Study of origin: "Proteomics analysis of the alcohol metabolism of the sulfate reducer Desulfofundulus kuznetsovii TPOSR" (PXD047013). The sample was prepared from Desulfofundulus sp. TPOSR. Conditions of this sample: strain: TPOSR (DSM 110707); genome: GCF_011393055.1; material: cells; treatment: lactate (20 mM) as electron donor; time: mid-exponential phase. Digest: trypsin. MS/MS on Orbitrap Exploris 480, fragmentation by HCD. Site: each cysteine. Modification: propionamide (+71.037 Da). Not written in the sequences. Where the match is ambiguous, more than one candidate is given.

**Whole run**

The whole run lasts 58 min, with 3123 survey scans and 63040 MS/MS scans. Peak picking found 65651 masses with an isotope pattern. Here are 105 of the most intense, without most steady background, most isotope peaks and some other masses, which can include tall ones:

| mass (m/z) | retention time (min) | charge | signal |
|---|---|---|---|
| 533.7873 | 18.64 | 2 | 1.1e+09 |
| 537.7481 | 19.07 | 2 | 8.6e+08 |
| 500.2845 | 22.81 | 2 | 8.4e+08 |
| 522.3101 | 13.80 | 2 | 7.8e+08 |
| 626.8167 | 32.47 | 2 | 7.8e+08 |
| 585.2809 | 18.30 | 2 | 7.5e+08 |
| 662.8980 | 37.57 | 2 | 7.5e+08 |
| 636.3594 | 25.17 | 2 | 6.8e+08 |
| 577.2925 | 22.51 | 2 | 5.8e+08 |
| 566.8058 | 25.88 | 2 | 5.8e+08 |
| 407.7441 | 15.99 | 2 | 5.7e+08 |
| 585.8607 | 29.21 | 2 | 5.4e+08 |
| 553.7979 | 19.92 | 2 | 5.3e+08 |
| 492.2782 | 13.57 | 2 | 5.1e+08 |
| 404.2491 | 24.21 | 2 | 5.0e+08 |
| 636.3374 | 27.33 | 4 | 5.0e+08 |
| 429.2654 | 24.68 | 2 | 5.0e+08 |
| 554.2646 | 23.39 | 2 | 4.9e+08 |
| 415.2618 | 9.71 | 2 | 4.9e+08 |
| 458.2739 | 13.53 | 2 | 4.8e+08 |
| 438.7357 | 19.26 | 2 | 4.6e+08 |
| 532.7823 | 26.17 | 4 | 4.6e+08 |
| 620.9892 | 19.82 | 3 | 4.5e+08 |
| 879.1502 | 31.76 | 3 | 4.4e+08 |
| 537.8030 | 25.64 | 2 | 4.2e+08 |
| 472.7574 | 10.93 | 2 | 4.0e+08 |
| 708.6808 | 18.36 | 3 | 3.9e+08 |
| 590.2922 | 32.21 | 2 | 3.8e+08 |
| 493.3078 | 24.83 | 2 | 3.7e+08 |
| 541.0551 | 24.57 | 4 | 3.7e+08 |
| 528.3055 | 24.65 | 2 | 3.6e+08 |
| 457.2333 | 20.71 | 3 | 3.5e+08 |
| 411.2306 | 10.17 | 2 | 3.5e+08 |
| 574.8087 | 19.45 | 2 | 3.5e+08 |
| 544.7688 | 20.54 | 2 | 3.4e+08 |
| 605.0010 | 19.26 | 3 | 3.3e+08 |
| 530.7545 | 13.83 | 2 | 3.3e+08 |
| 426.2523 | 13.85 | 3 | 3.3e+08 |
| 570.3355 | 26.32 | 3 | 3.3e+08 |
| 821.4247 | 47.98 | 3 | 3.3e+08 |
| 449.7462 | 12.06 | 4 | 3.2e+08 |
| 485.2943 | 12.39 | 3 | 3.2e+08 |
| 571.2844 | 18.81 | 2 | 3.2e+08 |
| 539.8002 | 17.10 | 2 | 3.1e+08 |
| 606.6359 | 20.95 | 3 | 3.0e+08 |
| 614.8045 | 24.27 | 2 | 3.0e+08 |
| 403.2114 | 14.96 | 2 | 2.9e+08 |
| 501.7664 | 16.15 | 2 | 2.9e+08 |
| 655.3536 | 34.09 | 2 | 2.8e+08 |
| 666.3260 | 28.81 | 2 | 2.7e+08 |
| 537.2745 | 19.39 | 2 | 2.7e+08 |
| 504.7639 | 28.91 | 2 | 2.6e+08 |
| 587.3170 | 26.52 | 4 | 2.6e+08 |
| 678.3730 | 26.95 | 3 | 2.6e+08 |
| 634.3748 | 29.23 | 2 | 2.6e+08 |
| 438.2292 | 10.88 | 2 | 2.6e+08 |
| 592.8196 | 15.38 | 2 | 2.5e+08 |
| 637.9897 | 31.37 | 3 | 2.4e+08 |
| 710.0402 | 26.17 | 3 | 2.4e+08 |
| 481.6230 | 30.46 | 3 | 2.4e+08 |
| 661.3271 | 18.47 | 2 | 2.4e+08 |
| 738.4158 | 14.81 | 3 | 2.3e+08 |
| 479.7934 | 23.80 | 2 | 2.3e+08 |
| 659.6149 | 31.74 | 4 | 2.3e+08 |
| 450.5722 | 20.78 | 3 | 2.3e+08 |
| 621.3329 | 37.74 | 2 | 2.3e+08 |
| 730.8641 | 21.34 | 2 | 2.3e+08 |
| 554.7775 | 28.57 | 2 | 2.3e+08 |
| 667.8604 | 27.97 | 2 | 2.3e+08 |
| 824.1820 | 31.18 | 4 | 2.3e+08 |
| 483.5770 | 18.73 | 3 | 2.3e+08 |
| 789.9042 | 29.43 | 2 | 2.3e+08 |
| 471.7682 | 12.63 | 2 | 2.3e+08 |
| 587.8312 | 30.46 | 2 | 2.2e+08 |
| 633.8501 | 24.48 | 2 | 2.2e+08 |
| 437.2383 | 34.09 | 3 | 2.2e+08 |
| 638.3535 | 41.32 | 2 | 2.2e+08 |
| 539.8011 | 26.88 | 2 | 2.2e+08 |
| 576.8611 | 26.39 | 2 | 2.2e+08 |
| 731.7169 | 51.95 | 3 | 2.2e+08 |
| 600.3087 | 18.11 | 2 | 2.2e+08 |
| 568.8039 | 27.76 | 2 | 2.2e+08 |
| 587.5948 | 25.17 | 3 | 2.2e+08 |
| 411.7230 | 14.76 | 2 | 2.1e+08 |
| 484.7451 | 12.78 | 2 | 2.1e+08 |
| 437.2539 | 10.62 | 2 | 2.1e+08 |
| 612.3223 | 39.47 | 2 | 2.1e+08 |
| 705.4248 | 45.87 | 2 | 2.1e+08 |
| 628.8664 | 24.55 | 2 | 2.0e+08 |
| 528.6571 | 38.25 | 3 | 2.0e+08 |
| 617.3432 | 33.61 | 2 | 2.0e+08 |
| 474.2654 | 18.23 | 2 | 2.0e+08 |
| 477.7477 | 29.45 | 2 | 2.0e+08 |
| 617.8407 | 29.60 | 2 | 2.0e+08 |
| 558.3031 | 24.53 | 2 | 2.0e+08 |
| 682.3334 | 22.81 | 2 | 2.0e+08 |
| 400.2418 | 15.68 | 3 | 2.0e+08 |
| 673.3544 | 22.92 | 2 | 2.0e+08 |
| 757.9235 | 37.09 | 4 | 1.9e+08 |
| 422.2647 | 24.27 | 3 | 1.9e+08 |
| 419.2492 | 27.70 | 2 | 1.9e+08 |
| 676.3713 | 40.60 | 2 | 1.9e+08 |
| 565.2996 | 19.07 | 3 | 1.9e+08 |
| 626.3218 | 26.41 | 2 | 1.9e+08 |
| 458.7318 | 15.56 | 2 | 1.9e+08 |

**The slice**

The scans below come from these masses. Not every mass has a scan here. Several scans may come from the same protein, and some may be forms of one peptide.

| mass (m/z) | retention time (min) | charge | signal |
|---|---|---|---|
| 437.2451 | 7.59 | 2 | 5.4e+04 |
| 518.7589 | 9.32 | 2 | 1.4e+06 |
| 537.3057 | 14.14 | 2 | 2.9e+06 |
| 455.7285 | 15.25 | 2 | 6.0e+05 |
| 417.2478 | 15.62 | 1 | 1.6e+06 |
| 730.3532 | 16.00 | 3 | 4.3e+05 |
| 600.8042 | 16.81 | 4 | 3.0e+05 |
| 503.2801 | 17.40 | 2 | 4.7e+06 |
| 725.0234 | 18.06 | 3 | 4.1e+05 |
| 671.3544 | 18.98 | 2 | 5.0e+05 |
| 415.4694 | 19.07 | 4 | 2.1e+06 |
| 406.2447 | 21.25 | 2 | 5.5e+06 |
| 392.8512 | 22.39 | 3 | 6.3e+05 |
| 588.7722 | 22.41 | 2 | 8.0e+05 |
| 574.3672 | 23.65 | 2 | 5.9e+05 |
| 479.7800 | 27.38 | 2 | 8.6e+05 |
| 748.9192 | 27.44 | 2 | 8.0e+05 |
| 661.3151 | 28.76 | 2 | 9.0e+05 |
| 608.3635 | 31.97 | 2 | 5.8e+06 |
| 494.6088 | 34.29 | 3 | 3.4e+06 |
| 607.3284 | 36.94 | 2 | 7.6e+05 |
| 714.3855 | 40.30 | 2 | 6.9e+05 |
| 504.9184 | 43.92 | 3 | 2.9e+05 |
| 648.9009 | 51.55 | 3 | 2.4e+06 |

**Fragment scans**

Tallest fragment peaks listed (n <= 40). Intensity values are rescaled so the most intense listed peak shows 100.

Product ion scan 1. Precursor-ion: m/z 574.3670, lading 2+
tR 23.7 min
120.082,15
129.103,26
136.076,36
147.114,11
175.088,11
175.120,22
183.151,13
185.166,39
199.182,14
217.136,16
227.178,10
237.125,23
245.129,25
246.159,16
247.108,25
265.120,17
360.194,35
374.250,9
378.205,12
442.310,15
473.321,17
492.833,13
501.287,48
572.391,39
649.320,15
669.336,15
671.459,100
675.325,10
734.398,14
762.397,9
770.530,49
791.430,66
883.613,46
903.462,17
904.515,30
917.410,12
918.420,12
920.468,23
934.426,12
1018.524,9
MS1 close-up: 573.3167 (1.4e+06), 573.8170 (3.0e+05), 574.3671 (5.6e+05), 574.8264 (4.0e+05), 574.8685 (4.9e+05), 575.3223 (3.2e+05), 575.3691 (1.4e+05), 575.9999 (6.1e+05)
Match: YTLVVVVAKR [0.99]
Protein: DNA-directed RNA polymerase subunit omega (rpoZ, A0A1M6BQE5, Desulfofundulus thermosubterraneus)
Interpreted peaks:
120.082,15 <?>
129.103,26 <?>
136.076,36 <imm Y>
147.114,11 <?>
175.088,11 <?>
175.120,22 <y1>
183.151,13 <?>
185.166,39 <?>
199.182,14 <?>
217.136,16 <?>
227.178,10 <?>
237.125,23 <a2>
245.129,25 <?>
246.159,16 <?>
247.108,25 <b2-H2O>
265.120,17 <b2>
360.194,35 <b3-H2O>
374.250,9 <y3>
378.205,12 <b3>
442.310,15 <y8++>
473.321,17 <y4>
492.833,13 <y9++>
501.287,48 <?>
572.391,39 <y5>
649.320,15 <?>
669.336,15 <?>
671.459,100 <y6>
675.325,10 <?>
734.398,14 <?>
762.397,9 <?>
770.530,49 <y7>
791.430,66 <?>
883.613,46 <y8>
903.462,17 <?>
904.515,30 <?>
917.410,12 <?>
918.420,12 <?>
920.468,23 <?>
934.426,12 <?>
1018.524,9 <?>

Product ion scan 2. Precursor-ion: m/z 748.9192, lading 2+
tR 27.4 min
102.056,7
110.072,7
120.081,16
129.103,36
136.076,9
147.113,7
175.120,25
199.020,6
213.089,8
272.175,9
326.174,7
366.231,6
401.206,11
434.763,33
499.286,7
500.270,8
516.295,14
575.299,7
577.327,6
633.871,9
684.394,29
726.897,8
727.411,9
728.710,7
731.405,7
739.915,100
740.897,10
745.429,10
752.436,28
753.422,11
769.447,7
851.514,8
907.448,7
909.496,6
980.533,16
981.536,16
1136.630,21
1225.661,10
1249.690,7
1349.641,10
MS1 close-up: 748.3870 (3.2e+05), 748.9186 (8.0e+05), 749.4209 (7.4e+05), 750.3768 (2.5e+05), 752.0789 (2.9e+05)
Match: ETIGVEVPRPFPR [0.99]
Protein: Aspartate--tRNA(Asp/Asn) ligase (aspS, A0A1M6IE55, Desulfofundulus thermosubterraneus)
Interpreted peaks:
102.056,7 <a1>
110.072,7 <?>
120.081,16 <imm F>
129.103,36 <?>
136.076,9 <?>
147.113,7 <?>
175.120,25 <y1>
199.020,6 <?>
213.089,8 <b2-H2O>
272.175,9 <y2>
326.174,7 <b3-H2O>
366.231,6 <?>
401.206,11 <b4>
434.763,33 <y7++>
499.286,7 <y8++>
500.270,8 <b5>
516.295,14 <y4>
575.299,7 <?>
577.327,6 <y10++>
633.871,9 <y11++>
684.394,29 <y12++>
726.897,8 <?>
727.411,9 <?>
728.710,7 <?>
731.405,7 <?>
739.915,100 <p-H2O++>
740.897,10 <?>
745.429,10 <?>
752.436,28 <?>
753.422,11 <?>
769.447,7 <y6>
851.514,8 <?>
907.448,7 <?>
909.496,6 <?>
980.533,16 <y8-NH3>
981.536,16 <b9>
1136.630,21 <y10-NH3>
1225.661,10 <b11>
1249.690,7 <y11-NH3>
1349.641,10 <?>

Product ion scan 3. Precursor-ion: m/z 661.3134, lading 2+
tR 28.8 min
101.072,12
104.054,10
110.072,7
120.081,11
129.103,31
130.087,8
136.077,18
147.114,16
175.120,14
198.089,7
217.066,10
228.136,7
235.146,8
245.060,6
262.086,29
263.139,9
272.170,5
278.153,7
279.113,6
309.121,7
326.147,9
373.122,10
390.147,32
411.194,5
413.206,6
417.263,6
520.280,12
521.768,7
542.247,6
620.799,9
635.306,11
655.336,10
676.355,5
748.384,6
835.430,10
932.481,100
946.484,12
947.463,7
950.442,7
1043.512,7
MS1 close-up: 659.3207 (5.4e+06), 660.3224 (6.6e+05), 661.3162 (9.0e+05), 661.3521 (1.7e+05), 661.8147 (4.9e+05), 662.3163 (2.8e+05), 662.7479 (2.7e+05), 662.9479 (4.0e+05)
Match: M[Oxidation]NQPSLDELMK [0.99]
Protein: DNA-directed RNA polymerase subunit omega (rpoZ, A0A1M6BQE5, Desulfofundulus thermosubterraneus)
Interpreted peaks:
101.072,12 <imm Q>
104.054,10 <imm M>
110.072,7 <?>
120.081,11 <?>
129.103,31 <y1-H2O>
130.087,8 <y1-NH3>
136.077,18 <?>
147.114,16 <y1>
175.120,14 <?>
198.089,7 <b2-CH4SO>
217.066,10 <?>
228.136,7 <?>
235.146,8 <?>
245.060,6 <b2-NH3>
262.086,29 <b2>
263.139,9 <?>
272.170,5 <?>
278.153,7 <y2>
279.113,6 <?>
309.121,7 <?>
326.147,9 <b3-CH4SO>
373.122,10 <b3-NH3>
390.147,32 <b3>
411.194,5 <?>
413.206,6 <internal-PSLD>
417.263,6 <?>
520.280,12 <y4>
521.768,7 <y9-H2O++>
542.247,6 <internal-PSLDE>
620.799,9 <?>
635.306,11 <y5>
655.336,10 <internal-PSLDEL>
676.355,5 <?>
748.384,6 <y6>
835.430,10 <y7>
932.481,100 <y8>
946.484,12 <?>
947.463,7 <?>
950.442,7 <?>
1043.512,7 <y9-NH3>

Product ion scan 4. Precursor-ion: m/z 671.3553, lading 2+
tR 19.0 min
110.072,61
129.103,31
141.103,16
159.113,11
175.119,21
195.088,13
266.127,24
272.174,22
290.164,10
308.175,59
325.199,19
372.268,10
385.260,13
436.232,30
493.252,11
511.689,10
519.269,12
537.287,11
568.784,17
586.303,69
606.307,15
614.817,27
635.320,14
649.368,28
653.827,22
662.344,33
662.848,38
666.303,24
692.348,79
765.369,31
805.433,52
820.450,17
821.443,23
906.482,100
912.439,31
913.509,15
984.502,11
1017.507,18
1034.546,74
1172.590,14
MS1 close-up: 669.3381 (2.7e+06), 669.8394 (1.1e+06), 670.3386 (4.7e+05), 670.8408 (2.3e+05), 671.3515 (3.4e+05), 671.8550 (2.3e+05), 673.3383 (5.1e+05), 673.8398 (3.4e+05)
Match: K[Acetyl]HQGLTPSEFR [0.85]; another sequence or form [0.15]
Protein: Stage 0 sporulation protein A homolog (GFC01_02730, A0A6N7IMP4, Desulfofundulus thermobenzoicus)
Interpreted peaks:
110.072,61 <imm H>
129.103,31 <?>
141.103,16 <?>
159.113,11 <?>
175.119,21 <y1>
195.088,13 <?>
266.127,24 <internal-HQ>
272.174,22 <?>
290.164,10 <b2-H2O>
308.175,59 <b2>
325.199,19 <?>
372.268,10 <?>
385.260,13 <?>
436.232,30 <b3>
493.252,11 <b4>
511.689,10 <?>
519.269,12 <?>
537.287,11 <?>
568.784,17 <?>
586.303,69 <y10++>
606.307,15 <?>
614.817,27 <?>
635.320,14 <y5>
649.368,28 <?>
653.827,22 <?>
662.344,33 <p-H2O++>
662.848,38 <p-NH3++>
666.303,24 <?>
692.348,79 <?>
765.369,31 <?>
805.433,52 <?>
820.450,17 <?>
821.443,23 <?>
906.482,100 <y8>
912.439,31 <?>
913.509,15 <?>
984.502,11 <?>
1017.507,18 <y9-NH3>
1034.546,74 <y9>
1172.590,14 <?>

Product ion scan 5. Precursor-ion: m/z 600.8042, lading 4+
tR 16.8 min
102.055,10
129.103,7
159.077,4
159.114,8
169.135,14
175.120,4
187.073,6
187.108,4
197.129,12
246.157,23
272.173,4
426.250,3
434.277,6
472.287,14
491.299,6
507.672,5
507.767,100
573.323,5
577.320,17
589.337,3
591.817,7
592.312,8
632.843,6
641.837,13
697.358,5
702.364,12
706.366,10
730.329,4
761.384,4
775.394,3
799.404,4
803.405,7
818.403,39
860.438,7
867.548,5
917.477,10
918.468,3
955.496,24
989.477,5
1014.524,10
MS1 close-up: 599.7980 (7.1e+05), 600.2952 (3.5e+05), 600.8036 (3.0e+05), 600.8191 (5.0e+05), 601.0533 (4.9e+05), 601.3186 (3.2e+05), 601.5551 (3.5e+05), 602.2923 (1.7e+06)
Match: ARMLTETGEEEGDNPAVKPVTR [0.99]
Protein: DNA-directed RNA polymerase subunit omega (rpoZ, A0A1M6BQE5, Desulfofundulus thermosubterraneus)
Interpreted peaks:
102.055,10 <imm E>
129.103,7 <?>
159.077,4 <?>
159.114,8 <?>
169.135,14 <?>
175.120,4 <y1>
187.073,6 <?>
187.108,4 <?>
197.129,12 <?>
246.157,23 <?>
272.173,4 <?>
426.250,3 <?>
434.277,6 <y8++>
472.287,14 <y4>
491.299,6 <y9++>
507.672,5 <?>
507.767,100 <?>
573.323,5 <b5>
577.320,17 <y11++>
589.337,3 <?>
591.817,7 <?>
592.312,8 <?>
632.843,6 <y12-H2O++>
641.837,13 <y12++>
697.358,5 <y13-H2O++>
702.364,12 <b6>
706.366,10 <y13++>
730.329,4 <?>
761.384,4 <?>
775.394,3 <?>
799.404,4 <y15++>
803.405,7 <b7>
818.403,39 <?>
860.438,7 <b8>
867.548,5 <y8>
917.477,10 <?>
918.468,3 <?>
955.496,24 <?>
989.477,5 <b9>
1014.524,10 <?>

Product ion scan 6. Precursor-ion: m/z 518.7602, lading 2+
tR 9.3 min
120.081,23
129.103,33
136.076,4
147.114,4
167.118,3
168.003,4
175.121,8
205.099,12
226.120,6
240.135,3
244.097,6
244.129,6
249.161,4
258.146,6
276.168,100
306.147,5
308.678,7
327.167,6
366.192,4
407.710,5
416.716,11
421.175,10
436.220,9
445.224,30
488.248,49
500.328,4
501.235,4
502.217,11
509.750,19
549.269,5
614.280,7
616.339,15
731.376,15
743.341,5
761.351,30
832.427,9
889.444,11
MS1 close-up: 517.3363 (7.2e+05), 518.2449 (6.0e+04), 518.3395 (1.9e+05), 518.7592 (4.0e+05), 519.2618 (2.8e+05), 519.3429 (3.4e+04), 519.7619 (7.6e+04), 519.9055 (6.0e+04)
Match: FGTDKPDTR [0.99]
Protein: Aspartate--tRNA(Asp/Asn) ligase (aspS, A0A1M6IE55, Desulfofundulus thermosubterraneus)
Interpreted peaks:
120.081,23 <imm F>
129.103,33 <?>
136.076,4 <?>
147.114,4 <?>
167.118,3 <?>
168.003,4 <?>
175.121,8 <y1>
205.099,12 <b2>
226.120,6 <?>
240.135,3 <?>
244.097,6 <?>
244.129,6 <internal-DK>
249.161,4 <?>
258.146,6 <?>
276.168,100 <y2>
306.147,5 <b3>
308.678,7 <y5++>
327.167,6 <?>
366.192,4 <y6++>
407.710,5 <y7-H2O++>
416.716,11 <y7++>
421.175,10 <b4>
436.220,9 <y8-H2O++>
445.224,30 <y8++>
488.248,49 <y4>
500.328,4 <?>
501.235,4 <?>
502.217,11 <?>
509.750,19 <p-H2O++>
549.269,5 <b5>
614.280,7 <?>
616.339,15 <y5>
731.376,15 <y6>
743.341,5 <b7-H2O>
761.351,30 <b7>
832.427,9 <y7>
889.444,11 <y8>

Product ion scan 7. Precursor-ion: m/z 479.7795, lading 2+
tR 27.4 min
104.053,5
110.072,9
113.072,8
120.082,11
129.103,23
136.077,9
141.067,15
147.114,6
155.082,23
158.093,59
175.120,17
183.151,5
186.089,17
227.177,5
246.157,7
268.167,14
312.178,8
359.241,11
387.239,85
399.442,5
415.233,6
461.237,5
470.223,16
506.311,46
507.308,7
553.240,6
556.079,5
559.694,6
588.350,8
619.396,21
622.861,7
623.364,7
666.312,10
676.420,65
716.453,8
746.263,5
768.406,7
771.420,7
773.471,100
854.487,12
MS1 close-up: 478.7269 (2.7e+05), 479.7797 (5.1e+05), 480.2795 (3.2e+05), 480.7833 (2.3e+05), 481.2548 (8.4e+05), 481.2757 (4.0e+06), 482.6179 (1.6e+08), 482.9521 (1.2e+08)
Match: NAPGIFLAR [0.99]
Protein: Uncharacterized protein (SAMN02745219_02674, A0A1M6JQX4, Desulfofundulus thermosubterraneus)
Interpreted peaks:
104.053,5 <?>
110.072,9 <?>
113.072,8 <?>
120.082,11 <imm F>
129.103,23 <?>
136.077,9 <?>
141.067,15 <?>
147.114,6 <?>
155.082,23 <internal-PG>
158.093,59 <a2>
175.120,17 <y1>
183.151,5 <?>
186.089,17 <b2>
227.177,5 <?>
246.157,7 <y2>
268.167,14 <internal-PGI>
312.178,8 <?>
359.241,11 <y3>
387.239,85 <y7++>
399.442,5 <?>
415.233,6 <internal-PGIF>
461.237,5 <?>
470.223,16 <?>
506.311,46 <y4>
507.308,7 <?>
553.240,6 <?>
556.079,5 <?>
559.694,6 <?>
588.350,8 <?>
619.396,21 <y5>
622.861,7 <?>
623.364,7 <?>
666.312,10 <?>
676.420,65 <y6>
716.453,8 <?>
746.263,5 <?>
768.406,7 <?>
771.420,7 <?>
773.471,100 <y7>
854.487,12 <?>

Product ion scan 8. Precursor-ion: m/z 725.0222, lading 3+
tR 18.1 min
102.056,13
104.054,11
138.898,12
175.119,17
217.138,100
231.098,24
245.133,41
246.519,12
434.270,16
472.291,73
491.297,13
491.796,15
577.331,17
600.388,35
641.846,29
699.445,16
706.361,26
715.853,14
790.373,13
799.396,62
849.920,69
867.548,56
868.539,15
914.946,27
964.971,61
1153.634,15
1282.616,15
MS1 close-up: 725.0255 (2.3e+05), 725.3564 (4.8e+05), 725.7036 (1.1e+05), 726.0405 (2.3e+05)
Compared with scan 5, this peptide measures about 227.14 Da lighter. The peaks in common include that scan's y4, y8, y8++, y9++, y11++, y12++, y13++ and y15++.
Match: MLTETGEEEGDNPAVKPVTR [0.99]
Protein: DNA-directed RNA polymerase subunit omega (rpoZ, A0A1M6BQE5, Desulfofundulus thermosubterraneus)
Interpreted peaks:
102.056,13 <imm E>
104.054,11 <imm M>
138.898,12 <?>
175.119,17 <y1>
217.138,100 <a2>
231.098,24 <internal-TE>
245.133,41 <b2>
246.519,12 <?>
434.270,16 <y8++>
472.291,73 <y4>
491.297,13 <y9++>
491.796,15 <y9++ isotope>
577.331,17 <y11++>
600.388,35 <y5>
641.846,29 <y12++>
699.445,16 <y6>
706.361,26 <y13++>
715.853,14 <?>
790.373,13 <?>
799.396,62 <y15++>
849.920,69 <y16++>
867.548,56 <y8>
868.539,15 <?>
914.946,27 <?>
964.971,61 <y18++>
1153.634,15 <y11>
1282.616,15 <?>

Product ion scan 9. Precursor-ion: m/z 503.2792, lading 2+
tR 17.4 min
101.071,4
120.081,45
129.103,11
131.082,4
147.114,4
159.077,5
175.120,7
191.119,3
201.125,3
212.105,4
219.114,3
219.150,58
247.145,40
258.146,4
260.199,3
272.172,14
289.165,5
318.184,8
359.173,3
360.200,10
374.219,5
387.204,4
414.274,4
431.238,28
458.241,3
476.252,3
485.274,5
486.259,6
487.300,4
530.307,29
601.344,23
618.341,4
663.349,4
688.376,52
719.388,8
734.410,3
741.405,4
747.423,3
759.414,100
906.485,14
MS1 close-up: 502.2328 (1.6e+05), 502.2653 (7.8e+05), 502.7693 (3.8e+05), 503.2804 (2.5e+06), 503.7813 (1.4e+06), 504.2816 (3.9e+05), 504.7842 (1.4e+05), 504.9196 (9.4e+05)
Match: VFASAVAAGGR [0.99]
Protein: Aspartate--tRNA(Asp/Asn) ligase (aspS, A0A1M6IE55, Desulfofundulus thermosubterraneus)
Interpreted peaks:
101.071,4 <?>
120.081,45 <imm F>
129.103,11 <?>
131.082,4 <internal-AS-CO>
147.114,4 <?>
159.077,5 <internal-AS>
175.120,7 <y1>
191.119,3 <internal-FA-CO>
201.125,3 <?>
212.105,4 <?>
219.114,3 <internal-FA>
219.150,58 <a2>
247.145,40 <b2>
258.146,4 <internal-SAV>
260.199,3 <?>
272.172,14 <?>
289.165,5 <y3>
318.184,8 <b3>
359.173,3 <?>
360.200,10 <y4>
374.219,5 <?>
387.204,4 <b4-H2O>
414.274,4 <?>
431.238,28 <y5>
458.241,3 <b5-H2O>
476.252,3 <b5>
485.274,5 <?>
486.259,6 <?>
487.300,4 <?>
530.307,29 <y6>
601.344,23 <y7>
618.341,4 <?>
663.349,4 <?>
688.376,52 <y8>
719.388,8 <?>
734.410,3 <?>
741.405,4 <y9-H2O>
747.423,3 <?>
759.414,100 <y9>
906.485,14 <y10>

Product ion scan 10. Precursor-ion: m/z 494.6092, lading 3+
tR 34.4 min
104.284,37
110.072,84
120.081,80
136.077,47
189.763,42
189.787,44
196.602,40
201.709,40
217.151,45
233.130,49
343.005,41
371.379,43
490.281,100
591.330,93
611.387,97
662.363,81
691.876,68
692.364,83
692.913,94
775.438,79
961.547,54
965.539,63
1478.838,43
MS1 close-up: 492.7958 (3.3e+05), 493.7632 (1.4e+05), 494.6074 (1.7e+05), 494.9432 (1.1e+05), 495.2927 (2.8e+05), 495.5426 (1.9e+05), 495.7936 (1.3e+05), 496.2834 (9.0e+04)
Match: no peptide assigned

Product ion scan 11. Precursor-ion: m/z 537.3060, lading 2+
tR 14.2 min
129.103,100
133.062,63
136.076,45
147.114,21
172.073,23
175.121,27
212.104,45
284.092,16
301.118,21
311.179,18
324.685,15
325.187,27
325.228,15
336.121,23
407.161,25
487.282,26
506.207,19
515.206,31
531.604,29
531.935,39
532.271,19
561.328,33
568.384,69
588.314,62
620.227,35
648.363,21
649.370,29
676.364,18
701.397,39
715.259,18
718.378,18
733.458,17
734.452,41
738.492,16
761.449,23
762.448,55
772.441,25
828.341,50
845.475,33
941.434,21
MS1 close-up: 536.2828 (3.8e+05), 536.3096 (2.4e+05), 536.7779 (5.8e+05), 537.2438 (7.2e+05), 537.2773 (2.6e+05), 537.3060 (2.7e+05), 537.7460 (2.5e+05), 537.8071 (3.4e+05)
Match: GDYAVPVKPK [0.55]; another sequence or form [0.45]
Protein: Uncharacterized protein (SAMN02745219_02674, A0A1M6JQX4, Desulfofundulus thermosubterraneus), if the peptide is right
Interpreted peaks:
129.103,100 <y1-H2O>
133.062,63 <?>
136.076,45 <imm Y>
147.114,21 <y1>
172.073,23 <?>
175.121,27 <?>
212.104,45 <?>
284.092,16 <?>
301.118,21 <?>
311.179,18 <?>
324.685,15 <?>
325.187,27 <?>
325.228,15 <?>
336.121,23 <b3>
407.161,25 <b4>
487.282,26 <?>
506.207,19 <?>
515.206,31 <?>
531.604,29 <?>
531.935,39 <?>
532.271,19 <?>
561.328,33 <?>
568.384,69 <y5>
588.314,62 <?>
620.227,35 <?>
648.363,21 <?>
649.370,29 <?>
676.364,18 <?>
701.397,39 <?>
715.259,18 <?>
718.378,18 <?>
733.458,17 <?>
734.452,41 <?>
738.492,16 <y7>
761.449,23 <?>
762.448,55 <?>
772.441,25 <?>
828.341,50 <?>
845.475,33 <?>
941.434,21 <?>
Probable second peptide in the scan: GNEAIGEGAVR (2+), giving b2 172.073, y1 175.121, b3 301.118, y6 588.314, y7 701.397, y8 772.441

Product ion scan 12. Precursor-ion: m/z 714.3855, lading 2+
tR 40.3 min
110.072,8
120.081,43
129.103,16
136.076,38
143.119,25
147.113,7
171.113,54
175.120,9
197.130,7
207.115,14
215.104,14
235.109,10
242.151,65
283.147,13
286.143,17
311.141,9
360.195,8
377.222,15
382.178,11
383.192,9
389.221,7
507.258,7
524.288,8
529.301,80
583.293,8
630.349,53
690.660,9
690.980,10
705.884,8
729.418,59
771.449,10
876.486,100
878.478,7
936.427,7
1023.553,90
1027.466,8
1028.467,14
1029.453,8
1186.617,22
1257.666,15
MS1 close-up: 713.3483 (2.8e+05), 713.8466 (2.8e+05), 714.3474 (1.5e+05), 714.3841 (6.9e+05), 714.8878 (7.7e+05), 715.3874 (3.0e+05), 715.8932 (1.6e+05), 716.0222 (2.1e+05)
Match: GLAYFFVTPEGVK [0.99]
Protein: Aspartate--tRNA(Asp/Asn) ligase (aspS, A0A1M6IE55, Desulfofundulus thermosubterraneus)
Interpreted peaks:
110.072,8 <?>
120.081,43 <imm F>
129.103,16 <y1-H2O>
136.076,38 <imm Y>
143.119,25 <a2>
147.113,7 <y1>
171.113,54 <b2>
175.120,9 <?>
197.130,7 <?>
207.115,14 <internal-AY-CO>
215.104,14 <?>
235.109,10 <internal-AY>
242.151,65 <b3>
283.147,13 <internal-YF-CO>
286.143,17 <internal-EGV>
311.141,9 <internal-YF>
360.195,8 <?>
377.222,15 <?>
382.178,11 <internal-AYF>
383.192,9 <internal-PEGV>
389.221,7 <?>
507.258,7 <?>
524.288,8 <?>
529.301,80 <y5>
583.293,8 <?>
630.349,53 <y6>
690.660,9 <?>
690.980,10 <?>
705.884,8 <?>
729.418,59 <y7>
771.449,10 <?>
876.486,100 <y8>
878.478,7 <?>
936.427,7 <?>
1023.553,90 <y9>
1027.466,8 <?>
1028.467,14 <?>
1029.453,8 <?>
1186.617,22 <y10>
1257.666,15 <y11>

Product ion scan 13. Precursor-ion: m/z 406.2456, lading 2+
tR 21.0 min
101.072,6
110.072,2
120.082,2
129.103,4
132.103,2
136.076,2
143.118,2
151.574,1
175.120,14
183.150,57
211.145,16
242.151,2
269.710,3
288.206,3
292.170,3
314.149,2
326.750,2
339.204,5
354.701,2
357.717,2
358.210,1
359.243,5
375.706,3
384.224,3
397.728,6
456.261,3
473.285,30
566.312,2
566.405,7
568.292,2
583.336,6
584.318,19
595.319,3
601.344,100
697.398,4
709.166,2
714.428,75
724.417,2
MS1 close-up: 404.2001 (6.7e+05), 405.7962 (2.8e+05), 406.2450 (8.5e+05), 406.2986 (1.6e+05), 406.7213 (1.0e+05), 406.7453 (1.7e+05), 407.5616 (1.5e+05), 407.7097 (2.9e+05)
Match: not identified

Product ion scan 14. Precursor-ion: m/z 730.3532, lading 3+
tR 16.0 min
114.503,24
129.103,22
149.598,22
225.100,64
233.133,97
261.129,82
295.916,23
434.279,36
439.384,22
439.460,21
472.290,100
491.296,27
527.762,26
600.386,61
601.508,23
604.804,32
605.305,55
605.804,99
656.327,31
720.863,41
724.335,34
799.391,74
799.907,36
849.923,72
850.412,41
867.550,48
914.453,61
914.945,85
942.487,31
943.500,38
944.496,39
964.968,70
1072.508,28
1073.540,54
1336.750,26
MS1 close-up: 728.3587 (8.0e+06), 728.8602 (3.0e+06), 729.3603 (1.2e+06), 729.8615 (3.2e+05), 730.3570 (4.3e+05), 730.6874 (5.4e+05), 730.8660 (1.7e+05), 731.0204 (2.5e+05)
Compared with scan 8, the neutral mass is about 15.99 Da heavier. Recurring here: scan 8's y4, y5, y8, y8++, y9++, y15++, y16++ and y18++. Shifted by that mass: scan 8's b2 to 261.129.
Match: M[Oxidation]LTETGEEEGDNPAVKPVTR [0.90]
Protein: DNA-directed RNA polymerase subunit omega (rpoZ, A0A1M6BQE5, Desulfofundulus thermosubterraneus)
Interpreted peaks:
114.503,24 <?>
129.103,22 <?>
149.598,22 <?>
225.100,64 <?>
233.133,97 <a2>
261.129,82 <b2>
295.916,23 <?>
434.279,36 <y8++>
439.384,22 <?>
439.460,21 <?>
472.290,100 <y4>
491.296,27 <y9++>
527.762,26 <?>
600.386,61 <y5>
601.508,23 <?>
604.804,32 <?>
605.305,55 <?>
605.804,99 <?>
656.327,31 <?>
720.863,41 <?>
724.335,34 <p-H2O+++>
799.391,74 <y15++>
799.907,36 <?>
849.923,72 <y16++>
850.412,41 <?>
867.550,48 <y8>
914.453,61 <y17++>
914.945,85 <?>
942.487,31 <?>
943.500,38 <?>
944.496,39 <?>
964.968,70 <y18++>
1072.508,28 <?>
1073.540,54 <?>
1336.750,26 <?>

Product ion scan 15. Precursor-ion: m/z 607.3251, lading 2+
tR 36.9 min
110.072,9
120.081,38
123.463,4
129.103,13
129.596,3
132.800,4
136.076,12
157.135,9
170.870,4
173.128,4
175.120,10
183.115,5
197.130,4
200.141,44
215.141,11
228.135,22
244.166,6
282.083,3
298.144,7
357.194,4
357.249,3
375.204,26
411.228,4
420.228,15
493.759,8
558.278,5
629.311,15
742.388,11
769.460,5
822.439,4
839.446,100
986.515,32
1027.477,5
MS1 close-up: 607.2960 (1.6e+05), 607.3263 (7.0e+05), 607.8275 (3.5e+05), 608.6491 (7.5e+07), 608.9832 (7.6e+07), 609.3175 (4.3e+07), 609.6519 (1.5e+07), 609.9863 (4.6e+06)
Match: NLFPLAYGYR [0.99]
Protein: Multimeric flavodoxin WrbA (SAMN02745219_00671, A0A1M6CGB7, Desulfofundulus thermosubterraneus)
Interpreted peaks:
110.072,9 <?>
120.081,38 <imm F>
123.463,4 <?>
129.103,13 <?>
129.596,3 <?>
132.800,4 <?>
136.076,12 <imm Y>
157.135,9 <?>
170.870,4 <?>
173.128,4 <?>
175.120,10 <y1>
183.115,5 <?>
197.130,4 <?>
200.141,44 <a2>
215.141,11 <?>
228.135,22 <b2>
244.166,6 <?>
282.083,3 <?>
298.144,7 <?>
357.194,4 <b3-H2O>
357.249,3 <?>
375.204,26 <b3>
411.228,4 <?>
420.228,15 <y7++>
493.759,8 <y8++>
558.278,5 <y4>
629.311,15 <y5>
742.388,11 <y6>
769.460,5 <?>
822.439,4 <?>
839.446,100 <y7>
986.515,32 <y8>
1027.477,5 <?>

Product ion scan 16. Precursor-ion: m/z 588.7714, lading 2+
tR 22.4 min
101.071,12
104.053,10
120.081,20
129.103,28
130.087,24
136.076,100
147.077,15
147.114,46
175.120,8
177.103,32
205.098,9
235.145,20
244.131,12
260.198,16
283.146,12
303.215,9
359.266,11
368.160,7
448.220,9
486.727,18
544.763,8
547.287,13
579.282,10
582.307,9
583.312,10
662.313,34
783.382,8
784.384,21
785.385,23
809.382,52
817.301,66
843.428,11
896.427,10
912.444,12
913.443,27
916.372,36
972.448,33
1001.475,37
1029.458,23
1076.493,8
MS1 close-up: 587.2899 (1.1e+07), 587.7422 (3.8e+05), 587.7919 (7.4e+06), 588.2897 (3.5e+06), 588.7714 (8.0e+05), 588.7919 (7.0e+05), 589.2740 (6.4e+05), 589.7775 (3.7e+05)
Match: GFYFDEDRK [0.99]
Protein: BFD-like [2Fe-2S] binding domain-containing protein (SAMN02745219_01412, A0A1M6F9S6, Desulfofundulus thermosubterraneus)
Interpreted peaks:
101.071,12 <?>
104.053,10 <?>
120.081,20 <imm F>
129.103,28 <y1-H2O>
130.087,24 <y1-NH3>
136.076,100 <imm Y>
147.077,15 <?>
147.114,46 <y1>
175.120,8 <?>
177.103,32 <a2>
205.098,9 <b2>
235.145,20 <?>
244.131,12 <?>
260.198,16 <?>
283.146,12 <?>
303.215,9 <y2>
359.266,11 <?>
368.160,7 <b3>
448.220,9 <?>
486.727,18 <y7++>
544.763,8 <?>
547.287,13 <y4>
579.282,10 <?>
582.307,9 <?>
583.312,10 <?>
662.313,34 <y5>
783.382,8 <?>
784.384,21 <?>
785.385,23 <?>
809.382,52 <y6>
817.301,66 <?>
843.428,11 <?>
896.427,10 <?>
912.444,12 <?>
913.443,27 <?>
916.372,36 <?>
972.448,33 <y7>
1001.475,37 <?>
1029.458,23 <?>
1076.493,8 <?>

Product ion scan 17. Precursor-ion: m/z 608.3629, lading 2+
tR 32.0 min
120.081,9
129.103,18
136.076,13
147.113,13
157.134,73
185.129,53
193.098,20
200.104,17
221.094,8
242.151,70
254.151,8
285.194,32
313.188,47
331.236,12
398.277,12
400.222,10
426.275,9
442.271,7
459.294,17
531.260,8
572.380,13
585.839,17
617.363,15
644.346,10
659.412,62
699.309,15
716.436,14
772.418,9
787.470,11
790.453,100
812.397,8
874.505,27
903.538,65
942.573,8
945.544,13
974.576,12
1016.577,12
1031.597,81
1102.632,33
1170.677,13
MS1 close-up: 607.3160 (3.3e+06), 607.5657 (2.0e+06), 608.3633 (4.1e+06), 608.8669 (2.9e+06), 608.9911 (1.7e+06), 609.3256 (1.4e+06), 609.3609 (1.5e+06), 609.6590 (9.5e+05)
Match: LAGALMSIQAIK [0.99]
Protein: Chorismate synthase (aroC, A0A1M6GF16, Desulfofundulus thermosubterraneus)
Interpreted peaks:
120.081,9 <?>
129.103,18 <y1-H2O>
136.076,13 <?>
147.113,13 <y1>
157.134,73 <a2>
185.129,53 <b2>
193.098,20 <?>
200.104,17 <internal-QA>
221.094,8 <?>
242.151,70 <b3>
254.151,8 <?>
285.194,32 <a4>
313.188,47 <b4>
331.236,12 <y3>
398.277,12 <a5>
400.222,10 <internal-SIQA>
426.275,9 <b5>
442.271,7 <y4-NH3>
459.294,17 <y4>
531.260,8 <?>
572.380,13 <y5>
585.839,17 <?>
617.363,15 <?>
644.346,10 <b7>
659.412,62 <y6>
699.309,15 <?>
716.436,14 <?>
772.418,9 <?>
787.470,11 <?>
790.453,100 <y7>
812.397,8 <?>
874.505,27 <?>
903.538,65 <y8>
942.573,8 <?>
945.544,13 <?>
974.576,12 <y9>
1016.577,12 <?>
1031.597,81 <y10>
1102.632,33 <y11>
1170.677,13 <?>
Probable second peptide in the scan: LSAASAVSLIER (2+), giving y5 617.363, y6 716.436, y7 787.470, y8 874.505, y9 945.544, y10 1016.577

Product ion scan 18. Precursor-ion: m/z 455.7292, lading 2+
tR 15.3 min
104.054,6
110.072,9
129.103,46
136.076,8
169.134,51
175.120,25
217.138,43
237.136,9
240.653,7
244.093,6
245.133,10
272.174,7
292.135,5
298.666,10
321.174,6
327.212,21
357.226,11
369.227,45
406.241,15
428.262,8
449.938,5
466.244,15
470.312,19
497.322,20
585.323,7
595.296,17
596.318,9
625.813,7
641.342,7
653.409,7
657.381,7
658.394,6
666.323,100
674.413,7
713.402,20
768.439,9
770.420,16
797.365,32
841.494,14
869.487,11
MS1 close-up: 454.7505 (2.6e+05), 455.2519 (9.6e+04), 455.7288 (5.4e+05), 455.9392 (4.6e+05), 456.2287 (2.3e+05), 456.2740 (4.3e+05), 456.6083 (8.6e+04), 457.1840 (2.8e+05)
Match: LMAEYQR [0.90]
Protein: tRNA (Adenine22-N1)-methyltransferase (SAMN02745219_03361, A0A1M6M861, Desulfofundulus thermosubterraneus)
Interpreted peaks:
104.054,6 <imm M>
110.072,9 <?>
129.103,46 <?>
136.076,8 <imm Y>
169.134,51 <?>
175.120,25 <y1>
217.138,43 <a2>
237.136,9 <?>
240.653,7 <?>
244.093,6 <?>
245.133,10 <b2>
272.174,7 <?>
292.135,5 <?>
298.666,10 <?>
321.174,6 <?>
327.212,21 <?>
357.226,11 <?>
369.227,45 <?>
406.241,15 <?>
428.262,8 <?>
449.938,5 <?>
466.244,15 <y3>
470.312,19 <?>
497.322,20 <?>
585.323,7 <?>
595.296,17 <?>
596.318,9 <?>
625.813,7 <?>
641.342,7 <?>
653.409,7 <?>
657.381,7 <?>
658.394,6 <?>
666.323,100 <y5>
674.413,7 <?>
713.402,20 <?>
768.439,9 <?>
770.420,16 <?>
797.365,32 <y6>
841.494,14 <?>
869.487,11 <?>

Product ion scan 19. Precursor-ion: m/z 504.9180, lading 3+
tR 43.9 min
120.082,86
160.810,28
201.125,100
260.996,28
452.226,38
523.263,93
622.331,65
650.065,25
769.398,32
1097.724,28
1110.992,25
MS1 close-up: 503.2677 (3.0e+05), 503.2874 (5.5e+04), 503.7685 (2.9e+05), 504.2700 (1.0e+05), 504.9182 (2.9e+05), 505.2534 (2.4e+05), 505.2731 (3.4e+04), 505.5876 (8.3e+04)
Match: DIDDLTAFVANYR [0.90]
Protein: Aspartate--tRNA(Asp/Asn) ligase (aspS, A0A1M6IE55, Desulfofundulus thermosubterraneus)
Interpreted peaks:
120.082,86 <imm F>
160.810,28 <?>
201.125,100 <a2>
260.996,28 <?>
452.226,38 <y3>
523.263,93 <y4>
622.331,65 <y5>
650.065,25 <?>
769.398,32 <y6>
1097.724,28 <?>
1110.992,25 <?>

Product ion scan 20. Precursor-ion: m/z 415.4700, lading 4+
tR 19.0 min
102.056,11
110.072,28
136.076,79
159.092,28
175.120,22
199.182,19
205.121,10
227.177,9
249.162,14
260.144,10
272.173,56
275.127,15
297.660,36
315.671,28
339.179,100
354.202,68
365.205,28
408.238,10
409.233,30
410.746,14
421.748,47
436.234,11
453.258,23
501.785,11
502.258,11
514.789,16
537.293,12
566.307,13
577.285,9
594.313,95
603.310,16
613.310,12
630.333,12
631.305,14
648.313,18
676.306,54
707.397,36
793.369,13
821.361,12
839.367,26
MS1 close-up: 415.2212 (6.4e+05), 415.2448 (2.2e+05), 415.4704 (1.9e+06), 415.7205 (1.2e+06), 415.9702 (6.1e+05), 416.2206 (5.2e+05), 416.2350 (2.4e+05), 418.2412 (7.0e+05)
Match: HHLNEWIVPSRDR [0.99]
Protein: Multimeric flavodoxin WrbA (SAMN02745219_00671, A0A1M6CGB7, Desulfofundulus thermosubterraneus)
Interpreted peaks:
102.056,11 <imm E>
110.072,28 <imm H>
136.076,79 <?>
159.092,28 <imm W>
175.120,22 <y1>
199.182,19 <?>
205.121,10 <?>
227.177,9 <?>
249.162,14 <?>
260.144,10 <?>
272.173,56 <?>
275.127,15 <b2>
297.660,36 <?>
315.671,28 <y5++>
339.179,100 <?>
354.202,68 <?>
365.205,28 <y6++>
408.238,10 <?>
409.233,30 <?>
410.746,14 <?>
421.748,47 <y7++>
436.234,11 <?>
453.258,23 <?>
501.785,11 <?>
502.258,11 <b4>
514.789,16 <y8++>
537.293,12 <?>
566.307,13 <?>
577.285,9 <?>
594.313,95 <?>
603.310,16 <?>
613.310,12 <y5-NH3>
630.333,12 <y5>
631.305,14 <b5>
648.313,18 <?>
676.306,54 <?>
707.397,36 <?>
793.369,13 <?>
821.361,12 <?>
839.367,26 <?>

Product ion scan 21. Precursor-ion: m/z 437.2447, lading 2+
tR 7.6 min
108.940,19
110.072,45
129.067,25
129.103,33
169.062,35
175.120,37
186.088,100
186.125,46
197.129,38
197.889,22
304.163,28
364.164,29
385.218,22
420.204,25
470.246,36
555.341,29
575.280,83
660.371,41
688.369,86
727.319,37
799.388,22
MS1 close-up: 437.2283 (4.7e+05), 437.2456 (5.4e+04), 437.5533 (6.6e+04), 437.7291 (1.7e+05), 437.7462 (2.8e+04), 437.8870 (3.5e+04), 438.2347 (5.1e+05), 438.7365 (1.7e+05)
Match: no peptide assigned

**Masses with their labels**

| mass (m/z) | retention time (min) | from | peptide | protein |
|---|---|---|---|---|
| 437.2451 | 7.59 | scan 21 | no label | - |
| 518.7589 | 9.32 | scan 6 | FGTDKPDTR | aspS |
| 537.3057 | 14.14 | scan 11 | GDYAVPVKPK (uncertain) | Uncharacterized protein (A0A1M6JQX4), if the peptide is right |
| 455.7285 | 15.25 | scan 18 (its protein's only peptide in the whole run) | LMAEYQR | tRNA (Adenine22-N1)-methyltransferase (A0A1M6M861) (rests on one peptide) |
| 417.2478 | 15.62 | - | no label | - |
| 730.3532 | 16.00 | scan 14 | M[Oxidation]LTETGEEEGDNPAVKPVTR | rpoZ |
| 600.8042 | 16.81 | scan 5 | ARMLTETGEEEGDNPAVKPVTR | rpoZ |
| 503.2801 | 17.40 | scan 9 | VFASAVAAGGR | aspS |
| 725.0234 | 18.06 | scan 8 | MLTETGEEEGDNPAVKPVTR | rpoZ |
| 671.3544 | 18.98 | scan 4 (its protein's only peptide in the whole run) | K[Acetyl]HQGLTPSEFR | Stage 0 sporulation protein A homolog (A0A6N7IMP4) (rests on one peptide) |
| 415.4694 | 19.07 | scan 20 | HHLNEWIVPSRDR | Multimeric flavodoxin WrbA (A0A1M6CGB7) |
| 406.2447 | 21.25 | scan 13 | no label | - |
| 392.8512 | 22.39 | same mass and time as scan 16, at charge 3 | GFYFDEDRK | BFD-like [2Fe-2S] binding domain-containing protein (A0A1M6F9S6) |
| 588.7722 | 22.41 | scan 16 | GFYFDEDRK | BFD-like [2Fe-2S] binding domain-containing protein (A0A1M6F9S6) |
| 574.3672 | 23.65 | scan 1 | YTLVVVVAKR | rpoZ |
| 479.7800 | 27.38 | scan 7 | NAPGIFLAR | Uncharacterized protein (A0A1M6JQX4) |
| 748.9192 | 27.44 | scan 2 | ETIGVEVPRPFPR | aspS |
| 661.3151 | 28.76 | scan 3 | M[Oxidation]NQPSLDELMK | rpoZ |
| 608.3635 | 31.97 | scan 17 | LAGALMSIQAIK | aroC |
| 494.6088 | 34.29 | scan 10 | no label | - |
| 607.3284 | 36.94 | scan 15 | NLFPLAYGYR | Multimeric flavodoxin WrbA (A0A1M6CGB7) |
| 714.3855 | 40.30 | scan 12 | GLAYFFVTPEGVK | aspS |
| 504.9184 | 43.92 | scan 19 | DIDDLTAFVANYR | aspS |
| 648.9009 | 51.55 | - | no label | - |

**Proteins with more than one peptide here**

- Scans 1, 3, 5, 8 and 14: 4 peptides of DNA-directed RNA polymerase subunit omega (rpoZ, A0A1M6BQE5, Desulfofundulus thermosubterraneus). These scans cover residues 1-11 and 17-48 of its 68 residues.
- Scans 2, 6, 9, 12 and 19: 5 peptides of Aspartate--tRNA(Asp/Asn) ligase (aspS, A0A1M6IE55, Desulfofundulus thermosubterraneus). These scans cover residues 269-281, 291-299, 318-328, 344-356 and 359-371 of its 599 residues.
- Scans 15 and 20: 2 peptides of Multimeric flavodoxin WrbA (SAMN02745219_00671, A0A1M6CGB7, Desulfofundulus thermosubterraneus). These scans cover residues 139-148 and 253-265 of its 282 residues.